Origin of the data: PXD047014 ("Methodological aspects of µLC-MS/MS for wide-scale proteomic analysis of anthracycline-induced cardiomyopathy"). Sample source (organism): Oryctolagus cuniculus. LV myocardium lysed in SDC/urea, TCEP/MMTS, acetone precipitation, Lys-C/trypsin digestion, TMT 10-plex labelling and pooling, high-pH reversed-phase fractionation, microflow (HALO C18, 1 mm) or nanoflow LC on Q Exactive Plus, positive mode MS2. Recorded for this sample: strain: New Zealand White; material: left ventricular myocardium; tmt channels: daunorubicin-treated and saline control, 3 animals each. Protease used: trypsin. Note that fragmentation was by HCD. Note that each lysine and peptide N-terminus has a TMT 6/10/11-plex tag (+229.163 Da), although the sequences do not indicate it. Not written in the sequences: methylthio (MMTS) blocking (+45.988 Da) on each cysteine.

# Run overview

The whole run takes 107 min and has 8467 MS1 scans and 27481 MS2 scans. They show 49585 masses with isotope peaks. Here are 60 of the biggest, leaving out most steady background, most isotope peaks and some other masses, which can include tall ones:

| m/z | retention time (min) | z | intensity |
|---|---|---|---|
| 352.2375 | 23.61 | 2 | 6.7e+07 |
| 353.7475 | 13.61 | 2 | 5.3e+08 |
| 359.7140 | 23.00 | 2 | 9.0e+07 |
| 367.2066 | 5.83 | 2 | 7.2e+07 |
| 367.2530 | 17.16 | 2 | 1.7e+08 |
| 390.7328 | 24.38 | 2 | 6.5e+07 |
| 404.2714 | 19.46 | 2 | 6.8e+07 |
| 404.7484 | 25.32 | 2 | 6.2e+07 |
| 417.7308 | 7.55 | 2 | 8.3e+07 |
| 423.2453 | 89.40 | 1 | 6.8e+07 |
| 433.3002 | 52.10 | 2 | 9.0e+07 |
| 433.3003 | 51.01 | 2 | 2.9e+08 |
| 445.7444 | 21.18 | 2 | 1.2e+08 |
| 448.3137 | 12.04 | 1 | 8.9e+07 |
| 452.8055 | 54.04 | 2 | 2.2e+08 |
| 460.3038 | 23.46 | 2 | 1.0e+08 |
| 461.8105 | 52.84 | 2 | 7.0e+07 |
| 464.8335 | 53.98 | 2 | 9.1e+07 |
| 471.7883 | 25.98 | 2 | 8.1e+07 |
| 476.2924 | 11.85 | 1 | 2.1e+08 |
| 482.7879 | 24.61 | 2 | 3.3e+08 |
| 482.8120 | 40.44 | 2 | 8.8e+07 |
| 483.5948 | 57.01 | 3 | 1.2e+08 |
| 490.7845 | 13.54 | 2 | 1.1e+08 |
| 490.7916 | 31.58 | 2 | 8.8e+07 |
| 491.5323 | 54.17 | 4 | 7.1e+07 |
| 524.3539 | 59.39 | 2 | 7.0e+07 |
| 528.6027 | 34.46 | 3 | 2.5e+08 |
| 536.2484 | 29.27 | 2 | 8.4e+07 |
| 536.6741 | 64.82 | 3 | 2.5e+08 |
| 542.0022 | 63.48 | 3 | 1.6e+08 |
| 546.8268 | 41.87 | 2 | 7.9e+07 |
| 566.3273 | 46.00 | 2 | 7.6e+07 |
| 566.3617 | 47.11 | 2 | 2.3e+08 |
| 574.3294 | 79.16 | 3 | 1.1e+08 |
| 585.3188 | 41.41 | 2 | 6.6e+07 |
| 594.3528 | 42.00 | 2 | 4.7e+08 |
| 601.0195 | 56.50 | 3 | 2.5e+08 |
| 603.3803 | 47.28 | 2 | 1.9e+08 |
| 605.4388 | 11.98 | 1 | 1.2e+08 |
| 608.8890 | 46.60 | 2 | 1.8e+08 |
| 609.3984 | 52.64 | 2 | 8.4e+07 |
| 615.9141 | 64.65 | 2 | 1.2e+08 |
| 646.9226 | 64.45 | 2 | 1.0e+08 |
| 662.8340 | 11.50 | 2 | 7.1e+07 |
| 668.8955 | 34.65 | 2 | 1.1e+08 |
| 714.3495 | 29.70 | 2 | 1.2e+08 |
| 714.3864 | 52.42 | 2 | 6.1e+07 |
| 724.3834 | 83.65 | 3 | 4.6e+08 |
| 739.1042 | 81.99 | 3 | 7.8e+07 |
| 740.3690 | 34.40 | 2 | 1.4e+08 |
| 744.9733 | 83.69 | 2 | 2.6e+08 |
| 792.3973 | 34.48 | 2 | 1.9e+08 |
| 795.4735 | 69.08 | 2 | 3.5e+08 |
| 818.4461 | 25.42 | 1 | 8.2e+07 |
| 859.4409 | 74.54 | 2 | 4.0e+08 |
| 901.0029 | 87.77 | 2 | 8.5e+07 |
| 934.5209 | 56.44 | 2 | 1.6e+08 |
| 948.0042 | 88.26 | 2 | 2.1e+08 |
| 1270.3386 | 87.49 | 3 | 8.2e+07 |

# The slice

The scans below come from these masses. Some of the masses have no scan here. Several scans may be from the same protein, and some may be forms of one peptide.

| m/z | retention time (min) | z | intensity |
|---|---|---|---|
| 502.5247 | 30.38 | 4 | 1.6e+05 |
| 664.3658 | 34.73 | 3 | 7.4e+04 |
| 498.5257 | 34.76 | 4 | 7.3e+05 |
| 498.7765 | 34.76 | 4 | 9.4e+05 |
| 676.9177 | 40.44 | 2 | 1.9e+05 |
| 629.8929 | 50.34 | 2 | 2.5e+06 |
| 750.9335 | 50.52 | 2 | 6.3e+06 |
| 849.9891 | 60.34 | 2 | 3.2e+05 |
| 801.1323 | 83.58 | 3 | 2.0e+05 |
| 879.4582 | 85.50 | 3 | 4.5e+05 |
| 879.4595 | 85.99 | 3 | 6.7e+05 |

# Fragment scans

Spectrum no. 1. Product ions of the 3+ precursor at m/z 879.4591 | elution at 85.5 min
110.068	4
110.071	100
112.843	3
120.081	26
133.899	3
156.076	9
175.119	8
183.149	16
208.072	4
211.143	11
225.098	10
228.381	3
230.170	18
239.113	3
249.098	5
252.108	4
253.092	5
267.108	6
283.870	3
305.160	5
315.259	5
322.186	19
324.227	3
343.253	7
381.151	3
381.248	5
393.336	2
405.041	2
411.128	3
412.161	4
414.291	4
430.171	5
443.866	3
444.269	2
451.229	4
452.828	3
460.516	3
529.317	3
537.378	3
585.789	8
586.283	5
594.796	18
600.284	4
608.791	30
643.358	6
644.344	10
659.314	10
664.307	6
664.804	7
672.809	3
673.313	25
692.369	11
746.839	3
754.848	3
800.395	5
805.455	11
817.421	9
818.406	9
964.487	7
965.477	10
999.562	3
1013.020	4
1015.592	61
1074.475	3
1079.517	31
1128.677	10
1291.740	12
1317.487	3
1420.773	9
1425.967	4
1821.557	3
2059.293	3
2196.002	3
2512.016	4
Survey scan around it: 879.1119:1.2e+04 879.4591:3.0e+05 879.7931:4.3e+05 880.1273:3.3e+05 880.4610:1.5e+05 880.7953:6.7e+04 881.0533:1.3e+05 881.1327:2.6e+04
Likeliest peptide: IAN(+0.98)DSSFNHEYLPILGLAEFR
Confidence in the match: confident, 98%
Source protein: Aspartate aminotransferase (GOT1, G1T332)
Ion assignments: 175.119 is y(1) | 322.186 is y(2) | 451.229 is y(3) | 692.369 is y(6) | 805.455 is y(7) | 1015.592 is y(9) | 1128.677 is y(10) | 1291.740 is y(11) | 1420.773 is y(12) | 343.253 is b(1) | 414.291 is b(2) | 529.317 is b(3) | 644.344 is b(4) | 818.406 is b(6) | 965.477 is b(7) | 1079.517 is b(8) | 608.791 is b(9)++ | 673.313 is b(10)++ | 754.848 is b(11)++ | 305.160 is y(2)-NH3 | 800.395 is b(6)-H2O | 600.284 is b(9)-NH3++ | 664.307 is b(10)-H2O++ | 664.804 is b(10)-NH3++ | 964.487 is b(15)-NH3++ | 315.259 is a(1) | 183.149 is internal-LP-CO | 211.143 is internal-LP | 239.113 is internal-HE-CO | 249.098 is internal-HE-H2O | 252.108 is internal-NH | 267.108 is internal-HE | 324.227 is internal-LPI | 381.151 is internal-NHE | 381.248 is internal-PILG | 412.161 is internal-HEY-H2O | 430.171 is internal-HEY | 110.071 is immonium H | 120.081 is immonium F | 230.170 is whole tag

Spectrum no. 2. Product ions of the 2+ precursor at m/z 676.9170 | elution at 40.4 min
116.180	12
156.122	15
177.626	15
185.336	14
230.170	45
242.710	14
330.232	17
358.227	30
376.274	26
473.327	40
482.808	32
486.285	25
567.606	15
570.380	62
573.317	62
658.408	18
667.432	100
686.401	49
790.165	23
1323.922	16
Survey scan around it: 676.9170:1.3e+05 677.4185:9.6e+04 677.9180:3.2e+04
Likeliest peptide: QQSLPPPK
Confidence in the match: confident, 99%
Source protein: LIM and calponin homology domains 1 (LIMCH1, G1T9Q0)
Ion assignments: 376.274 is y(1) | 473.327 is y(2) | 570.380 is y(3) | 667.432 is y(4) | 358.227 is b(1) | 486.285 is b(2) | 573.317 is b(3) | 686.401 is b(4) | 330.232 is a(1) | 658.408 is a(4) | 230.170 is whole tag

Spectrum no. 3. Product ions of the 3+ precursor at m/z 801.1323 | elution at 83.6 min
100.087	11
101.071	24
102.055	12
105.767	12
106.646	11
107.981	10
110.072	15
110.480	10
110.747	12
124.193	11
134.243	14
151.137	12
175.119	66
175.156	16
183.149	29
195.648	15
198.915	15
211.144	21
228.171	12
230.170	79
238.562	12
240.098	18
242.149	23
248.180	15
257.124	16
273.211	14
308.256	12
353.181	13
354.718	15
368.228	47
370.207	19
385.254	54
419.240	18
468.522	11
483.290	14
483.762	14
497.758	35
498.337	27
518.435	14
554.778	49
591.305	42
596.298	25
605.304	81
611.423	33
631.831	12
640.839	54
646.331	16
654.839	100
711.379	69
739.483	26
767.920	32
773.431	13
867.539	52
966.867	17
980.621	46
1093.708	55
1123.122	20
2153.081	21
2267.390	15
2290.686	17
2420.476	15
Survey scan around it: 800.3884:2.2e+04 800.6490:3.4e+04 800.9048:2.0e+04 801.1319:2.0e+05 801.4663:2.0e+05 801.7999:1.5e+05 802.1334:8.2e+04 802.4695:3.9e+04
Likeliest peptide: CKEENTVILQQLLPLR
Confidence in the match: confident, 99%
Source protein: Neurolysin, mitochondrial (NLN, P42675)
Ion assignments: 175.119 is y(1) | 385.254 is y(3) | 498.337 is y(4) | 611.423 is y(5) | 739.483 is y(6) | 867.539 is y(7) | 980.621 is y(8) | 1093.708 is y(9) | 497.758 is b(4)++ | 554.778 is b(5)++ | 605.304 is b(6)++ | 654.839 is b(7)++ | 711.379 is b(8)++ | 767.920 is b(9)++ | 368.228 is y(3)-NH3 | 596.298 is b(6)-H2O++ | 183.149 is internal-LP-CO | 211.144 is internal-LP | 242.149 is internal-LQ | 257.124 is internal-QQ | 370.207 is internal-LQQ | 483.290 is internal-ILQQ | 101.071 is immonium Q | 102.055 is immonium E | 230.170 is whole tag

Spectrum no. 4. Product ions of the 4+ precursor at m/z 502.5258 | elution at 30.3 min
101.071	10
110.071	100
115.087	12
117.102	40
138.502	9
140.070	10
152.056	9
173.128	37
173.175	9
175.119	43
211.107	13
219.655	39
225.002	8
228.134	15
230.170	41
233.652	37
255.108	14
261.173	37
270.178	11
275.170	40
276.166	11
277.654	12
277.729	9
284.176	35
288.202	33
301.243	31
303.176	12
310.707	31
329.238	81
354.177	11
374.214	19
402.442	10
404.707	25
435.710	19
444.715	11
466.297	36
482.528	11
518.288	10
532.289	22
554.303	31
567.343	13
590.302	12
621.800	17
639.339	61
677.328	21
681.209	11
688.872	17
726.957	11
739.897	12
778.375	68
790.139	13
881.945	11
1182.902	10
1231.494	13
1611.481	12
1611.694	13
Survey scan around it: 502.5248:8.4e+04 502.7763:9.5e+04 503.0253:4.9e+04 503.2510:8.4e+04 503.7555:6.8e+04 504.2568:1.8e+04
Likeliest peptide: VHTVVDRPQQPM(+15.99)AQR
Confidence in the match: confident, 99%
Source protein: BAG cochaperone 3 (BAG3, G1T1S7)
Ion assignments: 175.119 is y(1) | 303.176 is y(2) | 374.214 is y(3) | 621.800 is y(10)++ | 329.238 is b(1) | 466.297 is b(2) | 233.652 is b(2)++ | 567.343 is b(3) | 284.176 is b(3)++ | 554.303 is y(5)-CH4SO | 275.170 is b(3)-H2O++ | 301.243 is a(1) | 354.177 is internal-PQQ | 101.071 is immonium Q | 110.071 is immonium H | 230.170 is whole tag

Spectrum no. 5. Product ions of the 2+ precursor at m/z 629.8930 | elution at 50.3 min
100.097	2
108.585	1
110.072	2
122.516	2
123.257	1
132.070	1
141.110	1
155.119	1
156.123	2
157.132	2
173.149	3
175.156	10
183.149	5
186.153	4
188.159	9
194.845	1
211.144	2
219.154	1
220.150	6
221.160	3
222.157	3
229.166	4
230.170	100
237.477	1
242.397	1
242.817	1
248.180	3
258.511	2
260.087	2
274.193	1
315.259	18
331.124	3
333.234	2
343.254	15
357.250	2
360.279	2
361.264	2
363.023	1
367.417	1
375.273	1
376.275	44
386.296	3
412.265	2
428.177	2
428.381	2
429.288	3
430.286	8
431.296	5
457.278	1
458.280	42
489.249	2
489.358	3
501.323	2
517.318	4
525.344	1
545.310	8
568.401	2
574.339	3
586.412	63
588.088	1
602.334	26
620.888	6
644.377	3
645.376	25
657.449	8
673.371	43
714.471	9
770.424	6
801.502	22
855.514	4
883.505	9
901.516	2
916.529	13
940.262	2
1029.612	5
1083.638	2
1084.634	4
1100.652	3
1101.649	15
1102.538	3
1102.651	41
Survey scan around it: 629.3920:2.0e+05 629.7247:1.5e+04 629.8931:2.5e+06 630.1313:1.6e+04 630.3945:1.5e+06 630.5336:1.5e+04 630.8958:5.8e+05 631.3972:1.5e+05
Likeliest peptide: LDSGAPIK
Confidence in the match: confident, 99%
Source protein: ATP synthase subunit beta (ATP5F1B, G1SQA8)
Ion assignments: 376.275 is y(1) | 489.358 is y(2) | 586.412 is y(3) | 657.449 is y(4) | 714.471 is y(5) | 801.502 is y(6) | 916.529 is y(7) | 343.254 is b(1) | 458.280 is b(2) | 545.310 is b(3) | 602.334 is b(4) | 673.371 is b(5) | 770.424 is b(6) | 883.505 is b(7) | 568.401 is y(3)-H2O | 315.259 is a(1) | 430.286 is a(2) | 517.318 is a(3) | 574.339 is a(4) | 645.376 is a(5) | 855.514 is a(7) | 620.888 is precursor-H2O++ | 183.149 is internal-PI-CO | 211.144 is internal-PI | 260.087 is internal-DSG | 331.124 is internal-DSGA | 230.170 is whole tag

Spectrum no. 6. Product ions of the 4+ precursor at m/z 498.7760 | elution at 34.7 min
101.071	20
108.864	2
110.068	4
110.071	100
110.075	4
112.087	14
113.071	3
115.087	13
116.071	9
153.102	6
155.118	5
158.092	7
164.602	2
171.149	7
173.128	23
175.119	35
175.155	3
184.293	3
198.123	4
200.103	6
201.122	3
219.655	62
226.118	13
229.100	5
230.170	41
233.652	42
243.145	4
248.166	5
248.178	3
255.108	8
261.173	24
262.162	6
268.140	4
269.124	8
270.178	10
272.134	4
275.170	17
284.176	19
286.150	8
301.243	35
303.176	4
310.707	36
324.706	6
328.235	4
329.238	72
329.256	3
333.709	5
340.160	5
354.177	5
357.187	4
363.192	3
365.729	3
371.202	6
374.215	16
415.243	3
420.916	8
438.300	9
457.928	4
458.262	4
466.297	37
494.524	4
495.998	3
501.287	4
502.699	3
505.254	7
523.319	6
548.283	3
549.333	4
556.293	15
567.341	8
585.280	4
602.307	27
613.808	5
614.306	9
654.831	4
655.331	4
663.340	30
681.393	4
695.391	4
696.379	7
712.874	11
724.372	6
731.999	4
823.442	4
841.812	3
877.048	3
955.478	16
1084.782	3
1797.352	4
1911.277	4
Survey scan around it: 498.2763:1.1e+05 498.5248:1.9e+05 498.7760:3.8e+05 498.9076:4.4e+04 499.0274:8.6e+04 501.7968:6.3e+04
Likeliest peptide: VHTVVDRPQQPMAQR isolated at M+1
Confidence in the match: confident, 99%
Source protein: BAG cochaperone 3 (BAG3, G1T1S7)
Ion assignments: 175.119 is y(1) | 303.176 is y(2) | 374.215 is y(3) | 505.254 is y(4) | 602.307 is y(5) | 955.478 is y(8) | 556.293 is y(9)++ | 613.808 is y(10)++ | 663.340 is y(11)++ | 712.874 is y(12)++ | 329.238 is b(1) | 466.297 is b(2) | 233.652 is b(2)++ | 567.341 is b(3) | 284.176 is b(3)++ | 333.709 is b(4)++ | 695.391 is b(10)++ | 158.092 is y(1)-NH3 | 286.150 is y(2)-NH3 | 357.187 is y(3)-NH3 | 585.280 is y(5)-NH3 | 654.831 is y(11)-NH3++ | 549.333 is b(3)-H2O | 275.170 is b(3)-H2O++ | 324.706 is b(4)-H2O++ | 301.243 is a(1) | 438.300 is a(2) | 173.128 is internal-TV-CO | 198.123 is internal-PQ-CO | 200.103 is internal-AQ | 201.122 is internal-TV | 226.118 is internal-PQ | 229.100 is internal-PM | 272.134 is internal-DR | 354.177 is internal-PQQ | 371.202 is internal-VDR | 101.071 is immonium Q | 110.071 is immonium H | 112.087 is immonium R-NH3 | 230.170 is whole tag | 614.306 is y(10)++ isotope | 655.331 is y(11)-NH3++ isotope

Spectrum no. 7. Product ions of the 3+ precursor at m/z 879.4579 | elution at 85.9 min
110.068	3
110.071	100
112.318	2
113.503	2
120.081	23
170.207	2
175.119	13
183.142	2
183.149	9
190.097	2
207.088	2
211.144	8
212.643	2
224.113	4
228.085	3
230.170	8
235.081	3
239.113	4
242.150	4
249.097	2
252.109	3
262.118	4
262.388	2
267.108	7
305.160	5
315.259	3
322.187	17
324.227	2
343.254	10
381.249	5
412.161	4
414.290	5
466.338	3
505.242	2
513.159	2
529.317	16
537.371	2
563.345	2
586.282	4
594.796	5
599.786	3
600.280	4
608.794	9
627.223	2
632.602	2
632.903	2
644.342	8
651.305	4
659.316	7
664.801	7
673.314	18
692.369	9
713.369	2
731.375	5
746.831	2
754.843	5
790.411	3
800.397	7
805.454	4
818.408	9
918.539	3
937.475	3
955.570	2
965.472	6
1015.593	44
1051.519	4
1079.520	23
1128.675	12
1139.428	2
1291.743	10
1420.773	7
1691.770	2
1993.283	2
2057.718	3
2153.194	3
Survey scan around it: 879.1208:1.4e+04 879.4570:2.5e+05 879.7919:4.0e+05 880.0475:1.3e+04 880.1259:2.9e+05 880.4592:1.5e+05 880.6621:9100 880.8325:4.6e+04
The same precursor as scan 1 and at about the same time. The peaks in common include that scan's y(1), y(2), y(6), y(7), y(9), y(10), y(11) and y(12).
Likeliest peptide: IAN(+0.98)DSSFNHEYLPILGLAEFR
Confidence in the match: confident, 99%
Source protein: Aspartate aminotransferase (GOT1, G1T332)
Ion assignments: 175.119 is y(1) | 322.187 is y(2) | 692.369 is y(6) | 805.454 is y(7) | 918.539 is y(8) | 1015.593 is y(9) | 1128.675 is y(10) | 1291.743 is y(11) | 1420.773 is y(12) | 343.254 is b(1) | 414.290 is b(2) | 529.317 is b(3) | 644.342 is b(4) | 731.375 is b(5) | 818.408 is b(6) | 965.472 is b(7) | 1079.520 is b(8) | 608.794 is b(9)++ | 673.314 is b(10)++ | 754.843 is b(11)++ | 305.160 is y(2)-NH3 | 505.242 is y(4)-NH3 | 713.369 is b(5)-H2O | 800.397 is b(6)-H2O | 599.786 is b(9)-H2O++ | 600.280 is b(9)-NH3++ | 664.801 is b(10)-NH3++ | 315.259 is a(1) | 790.411 is a(6) | 937.475 is a(7) | 1051.519 is a(8) | 183.149 is internal-LP-CO | 211.144 is internal-LP | 224.113 is internal-NH-CO | 239.113 is internal-HE-CO | 242.150 is internal-GLA | 249.097 is internal-HE-H2O | 252.109 is internal-NH | 262.118 is internal-FN | 267.108 is internal-HE | 324.227 is internal-LPI | 381.249 is internal-PILG | 110.071 is immonium H | 120.081 is immonium F | 230.170 is whole tag

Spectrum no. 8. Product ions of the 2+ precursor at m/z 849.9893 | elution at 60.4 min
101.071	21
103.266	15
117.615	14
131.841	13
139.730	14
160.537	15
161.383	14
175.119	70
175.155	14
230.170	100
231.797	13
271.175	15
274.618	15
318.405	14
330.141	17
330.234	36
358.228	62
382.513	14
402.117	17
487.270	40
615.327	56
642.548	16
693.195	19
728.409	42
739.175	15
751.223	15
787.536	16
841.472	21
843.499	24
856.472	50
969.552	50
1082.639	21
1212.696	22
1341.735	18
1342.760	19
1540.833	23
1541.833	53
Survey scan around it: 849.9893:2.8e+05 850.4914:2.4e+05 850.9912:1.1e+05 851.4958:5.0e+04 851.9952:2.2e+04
Likeliest peptide: QEQLQLINSQLR
Confidence in the match: confident, 99%
Source protein: LIM and calponin homology domains 1 (LIMCH1, G1T9Q0)
Ion assignments: 175.119 is y(1) | 843.499 is y(7) | 1212.696 is y(10) | 1341.735 is y(11) | 358.228 is b(1) | 487.270 is b(2) | 615.327 is b(3) | 728.409 is b(4) | 856.472 is b(5) | 969.552 is b(6) | 1082.639 is b(7) | 271.175 is y(2)-NH3 | 330.234 is a(1) | 841.472 is precursor-NH3++ | 330.141 is internal-NSQ | 101.071 is immonium Q | 230.170 is whole tag

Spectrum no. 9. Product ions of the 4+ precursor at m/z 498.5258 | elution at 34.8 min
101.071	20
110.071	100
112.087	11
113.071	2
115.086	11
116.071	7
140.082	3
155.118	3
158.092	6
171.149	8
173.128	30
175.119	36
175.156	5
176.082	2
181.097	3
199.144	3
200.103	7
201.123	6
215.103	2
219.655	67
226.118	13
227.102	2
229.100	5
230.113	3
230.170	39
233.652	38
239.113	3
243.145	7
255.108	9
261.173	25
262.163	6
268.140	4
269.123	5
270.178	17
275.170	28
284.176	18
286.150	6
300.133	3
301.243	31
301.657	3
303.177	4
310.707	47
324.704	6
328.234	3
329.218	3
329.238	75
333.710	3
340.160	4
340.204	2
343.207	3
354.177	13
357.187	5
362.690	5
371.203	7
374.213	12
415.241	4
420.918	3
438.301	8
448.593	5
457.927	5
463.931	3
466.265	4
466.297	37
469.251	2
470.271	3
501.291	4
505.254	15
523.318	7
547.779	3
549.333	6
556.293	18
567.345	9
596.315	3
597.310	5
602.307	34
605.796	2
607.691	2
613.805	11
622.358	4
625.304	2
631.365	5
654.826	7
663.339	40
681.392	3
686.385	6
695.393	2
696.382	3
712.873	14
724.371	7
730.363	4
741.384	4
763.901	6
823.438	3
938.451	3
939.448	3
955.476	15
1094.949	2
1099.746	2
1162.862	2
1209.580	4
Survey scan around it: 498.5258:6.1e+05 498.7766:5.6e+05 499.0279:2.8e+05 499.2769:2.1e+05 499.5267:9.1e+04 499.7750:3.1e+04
Against scan 4, this peptide measures about 16.00 Da lighter. Shared peaks include that scan's b(1), b(2), b(2)++, b(3), b(3)++, y(1), y(2) and y(3). Moved by the same mass, divided by the ion's charge: scan 4's y(10)++ to 613.805.
Likeliest peptide: VHTVVDRPQQPMAQR
Confidence in the match: confident, 99%
Source protein: BAG cochaperone 3 (BAG3, G1T1S7)
Ion assignments: 175.119 is y(1) | 303.177 is y(2) | 374.213 is y(3) | 505.254 is y(4) | 602.307 is y(5) | 301.657 is y(5)++ | 730.363 is y(6) | 955.476 is y(8) | 556.293 is y(9)++ | 613.805 is y(10)++ | 663.339 is y(11)++ | 712.873 is y(12)++ | 329.238 is b(1) | 466.297 is b(2) | 233.652 is b(2)++ | 567.345 is b(3) | 284.176 is b(3)++ | 333.710 is b(4)++ | 631.365 is b(9)++ | 695.393 is b(10)++ | 463.931 is b(10)+++ | 158.092 is y(1)-NH3 | 286.150 is y(2)-NH3 | 357.187 is y(3)-NH3 | 938.451 is y(8)-NH3 | 547.779 is y(9)-NH3++ | 1209.580 is y(10)-NH3 | 654.826 is y(11)-NH3++ | 549.333 is b(3)-H2O | 275.170 is b(3)-H2O++ | 324.704 is b(4)-H2O++ | 622.358 is b(9)-H2O++ | 686.385 is b(10)-H2O++ | 301.243 is a(1) | 438.301 is a(2) | 171.149 is internal-VV-CO | 173.128 is internal-TV-CO | 199.144 is internal-VV | 200.103 is internal-AQ | 201.123 is internal-TV | 215.103 is internal-VD | 226.118 is internal-PQ | 229.100 is internal-PM | 239.113 is internal-HT | 354.177 is internal-PQQ | 371.203 is internal-VDR | 470.271 is internal-VVDR | 101.071 is immonium Q | 110.071 is immonium H | 112.087 is immonium R-NH3 | 230.170 is whole tag | 939.448 is y(8)-NH3 isotope

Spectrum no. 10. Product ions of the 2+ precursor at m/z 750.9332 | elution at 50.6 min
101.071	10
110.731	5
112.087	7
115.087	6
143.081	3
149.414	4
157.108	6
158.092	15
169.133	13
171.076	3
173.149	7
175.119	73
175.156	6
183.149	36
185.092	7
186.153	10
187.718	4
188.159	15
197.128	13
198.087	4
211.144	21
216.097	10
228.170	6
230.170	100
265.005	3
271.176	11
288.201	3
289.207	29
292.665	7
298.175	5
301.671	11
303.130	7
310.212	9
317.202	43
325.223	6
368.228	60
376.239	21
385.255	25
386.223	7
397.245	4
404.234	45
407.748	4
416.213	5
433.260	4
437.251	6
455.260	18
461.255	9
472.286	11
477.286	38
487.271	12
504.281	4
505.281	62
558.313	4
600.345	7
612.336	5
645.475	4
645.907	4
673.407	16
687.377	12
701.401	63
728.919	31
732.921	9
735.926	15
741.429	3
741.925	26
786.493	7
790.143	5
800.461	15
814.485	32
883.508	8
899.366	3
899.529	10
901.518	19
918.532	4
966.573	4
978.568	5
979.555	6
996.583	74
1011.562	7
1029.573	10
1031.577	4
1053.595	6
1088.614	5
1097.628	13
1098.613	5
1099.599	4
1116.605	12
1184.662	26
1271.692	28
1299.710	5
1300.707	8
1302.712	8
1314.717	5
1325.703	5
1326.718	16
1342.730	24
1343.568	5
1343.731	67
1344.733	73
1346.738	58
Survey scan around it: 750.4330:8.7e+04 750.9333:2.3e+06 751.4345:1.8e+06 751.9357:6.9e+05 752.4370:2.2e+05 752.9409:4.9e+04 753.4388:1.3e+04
Likeliest peptide: SSTPVLSQSPIR
Confidence in the match: confident, 99%
Source protein: BAG cochaperone 3 (BAG3, G1T1S7)
Ion assignments: 175.119 is y(1) | 288.201 is y(2) | 385.255 is y(3) | 472.286 is y(4) | 600.345 is y(5) | 687.377 is y(6) | 800.461 is y(7) | 899.529 is y(8) | 996.583 is y(9) | 1097.628 is y(10) | 1184.662 is y(11) | 317.202 is b(1) | 404.234 is b(2) | 505.281 is b(3) | 701.401 is b(5) | 814.485 is b(6) | 901.518 is b(7) | 1029.573 is b(8) | 1116.605 is b(9) | 157.108 is y(1)-H2O | 158.092 is y(1)-NH3 | 271.176 is y(2)-NH3 | 368.228 is y(3)-NH3 | 455.260 is y(4)-NH3 | 978.568 is y(9)-H2O | 979.555 is y(9)-NH3 | 386.223 is b(2)-H2O | 487.271 is b(3)-H2O | 883.508 is b(7)-H2O | 1011.562 is b(8)-H2O | 289.207 is a(1) | 376.239 is a(2) | 477.286 is a(3) | 673.407 is a(5) | 786.493 is a(6) | 1088.614 is a(9) | 741.925 is precursor-H2O++ | 169.133 is internal-PV-CO | 183.149 is internal-PI-CO | 185.092 is internal-SP | 197.128 is internal-PV | 198.087 is internal-SQ-H2O | 211.144 is internal-PI | 216.097 is internal-SQ | 298.175 is internal-TPV | 303.130 is internal-SQS | 310.212 is internal-PVL | 397.245 is internal-PVLS | 416.213 is internal-LSQS | 612.336 is internal-PVLSQS | 101.071 is immonium Q | 112.087 is immonium R-NH3 | 230.170 is whole tag

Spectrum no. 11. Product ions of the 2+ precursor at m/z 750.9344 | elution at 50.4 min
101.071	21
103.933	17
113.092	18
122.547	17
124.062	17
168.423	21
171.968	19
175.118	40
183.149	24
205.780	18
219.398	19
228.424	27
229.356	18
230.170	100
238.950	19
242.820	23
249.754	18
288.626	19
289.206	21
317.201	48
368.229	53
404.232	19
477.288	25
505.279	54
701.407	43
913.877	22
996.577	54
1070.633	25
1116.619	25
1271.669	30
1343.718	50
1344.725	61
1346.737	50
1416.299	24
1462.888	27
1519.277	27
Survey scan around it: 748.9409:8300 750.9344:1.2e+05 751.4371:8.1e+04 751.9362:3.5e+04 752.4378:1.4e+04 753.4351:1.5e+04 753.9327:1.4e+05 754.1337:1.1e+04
The same precursor as scan 10 and at about the same time. The peaks in common include scan 10's b(1), b(2), b(3), b(5), y(1) and y(9).
Likeliest peptide: SSTPVLSQSPIR
Confidence in the match: confident, 99%
Source protein: BAG cochaperone 3 (BAG3, G1T1S7)
Ion assignments: 175.118 is y(1) | 996.577 is y(9) | 317.201 is b(1) | 404.232 is b(2) | 505.279 is b(3) | 701.407 is b(5) | 368.229 is y(3)-NH3 | 289.206 is a(1) | 477.288 is a(3) | 101.071 is immonium Q | 230.170 is whole tag

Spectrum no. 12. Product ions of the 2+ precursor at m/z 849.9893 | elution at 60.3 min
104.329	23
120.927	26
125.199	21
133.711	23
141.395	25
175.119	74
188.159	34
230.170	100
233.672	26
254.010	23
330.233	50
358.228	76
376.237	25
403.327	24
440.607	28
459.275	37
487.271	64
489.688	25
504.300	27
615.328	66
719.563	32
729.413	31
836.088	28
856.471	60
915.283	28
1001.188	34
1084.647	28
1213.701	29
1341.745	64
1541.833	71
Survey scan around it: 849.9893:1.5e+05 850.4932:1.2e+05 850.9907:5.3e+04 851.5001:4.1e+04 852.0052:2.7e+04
The same precursor as scan 8 and at about the same time. Recurring here: scan 8's b(1), b(2), b(3), b(5), y(1) and y(11).
Likeliest peptide: QEQLQLINSQLR
Confidence in the match: fairly confident, 90%
Source protein: LIM and calponin homology domains 1 (LIMCH1, G1T9Q0)
Ion assignments: 175.119 is y(1) | 1084.647 is y(9) | 1341.745 is y(11) | 358.228 is b(1) | 487.271 is b(2) | 615.328 is b(3) | 856.471 is b(5) | 330.233 is a(1) | 459.275 is a(2) | 230.170 is whole tag

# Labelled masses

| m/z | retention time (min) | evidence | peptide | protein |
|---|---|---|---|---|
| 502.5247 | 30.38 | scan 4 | VHTVVDRPQQPM(+15.99)AQR | BAG3 |
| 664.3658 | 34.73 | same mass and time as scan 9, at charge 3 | VHTVVDRPQQPMAQR | BAG3 |
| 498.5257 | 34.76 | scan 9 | VHTVVDRPQQPMAQR | BAG3 |
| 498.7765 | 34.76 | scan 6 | VHTVVDRPQQPMAQR isolated at M+1 | BAG3 |
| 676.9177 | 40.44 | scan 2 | QQSLPPPK | LIMCH1 |
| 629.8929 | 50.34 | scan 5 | LDSGAPIK | ATP5F1B |
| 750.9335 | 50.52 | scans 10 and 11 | SSTPVLSQSPIR | BAG3 |
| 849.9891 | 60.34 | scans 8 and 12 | QEQLQLINSQLR | LIMCH1 |
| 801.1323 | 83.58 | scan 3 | CKEENTVILQQLLPLR | NLN |
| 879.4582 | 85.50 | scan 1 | IAN(+0.98)DSSFNHEYLPILGLAEFR | GOT1 |
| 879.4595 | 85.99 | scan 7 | IAN(+0.98)DSSFNHEYLPILGLAEFR | GOT1 |

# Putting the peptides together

- Scans 2, 8 and 12: 2 peptides of LIM and calponin homology domains 1 (LIMCH1, G1T9Q0). These scans cover residues 890-901 and 1034-1041 of its 1622 residues.
- Scans 4, 6, 9, 10 and 11: 2 peptides of BAG cochaperone 3 (BAG3, G1T1S7). These scans cover residues 514-540 of its 805 residues.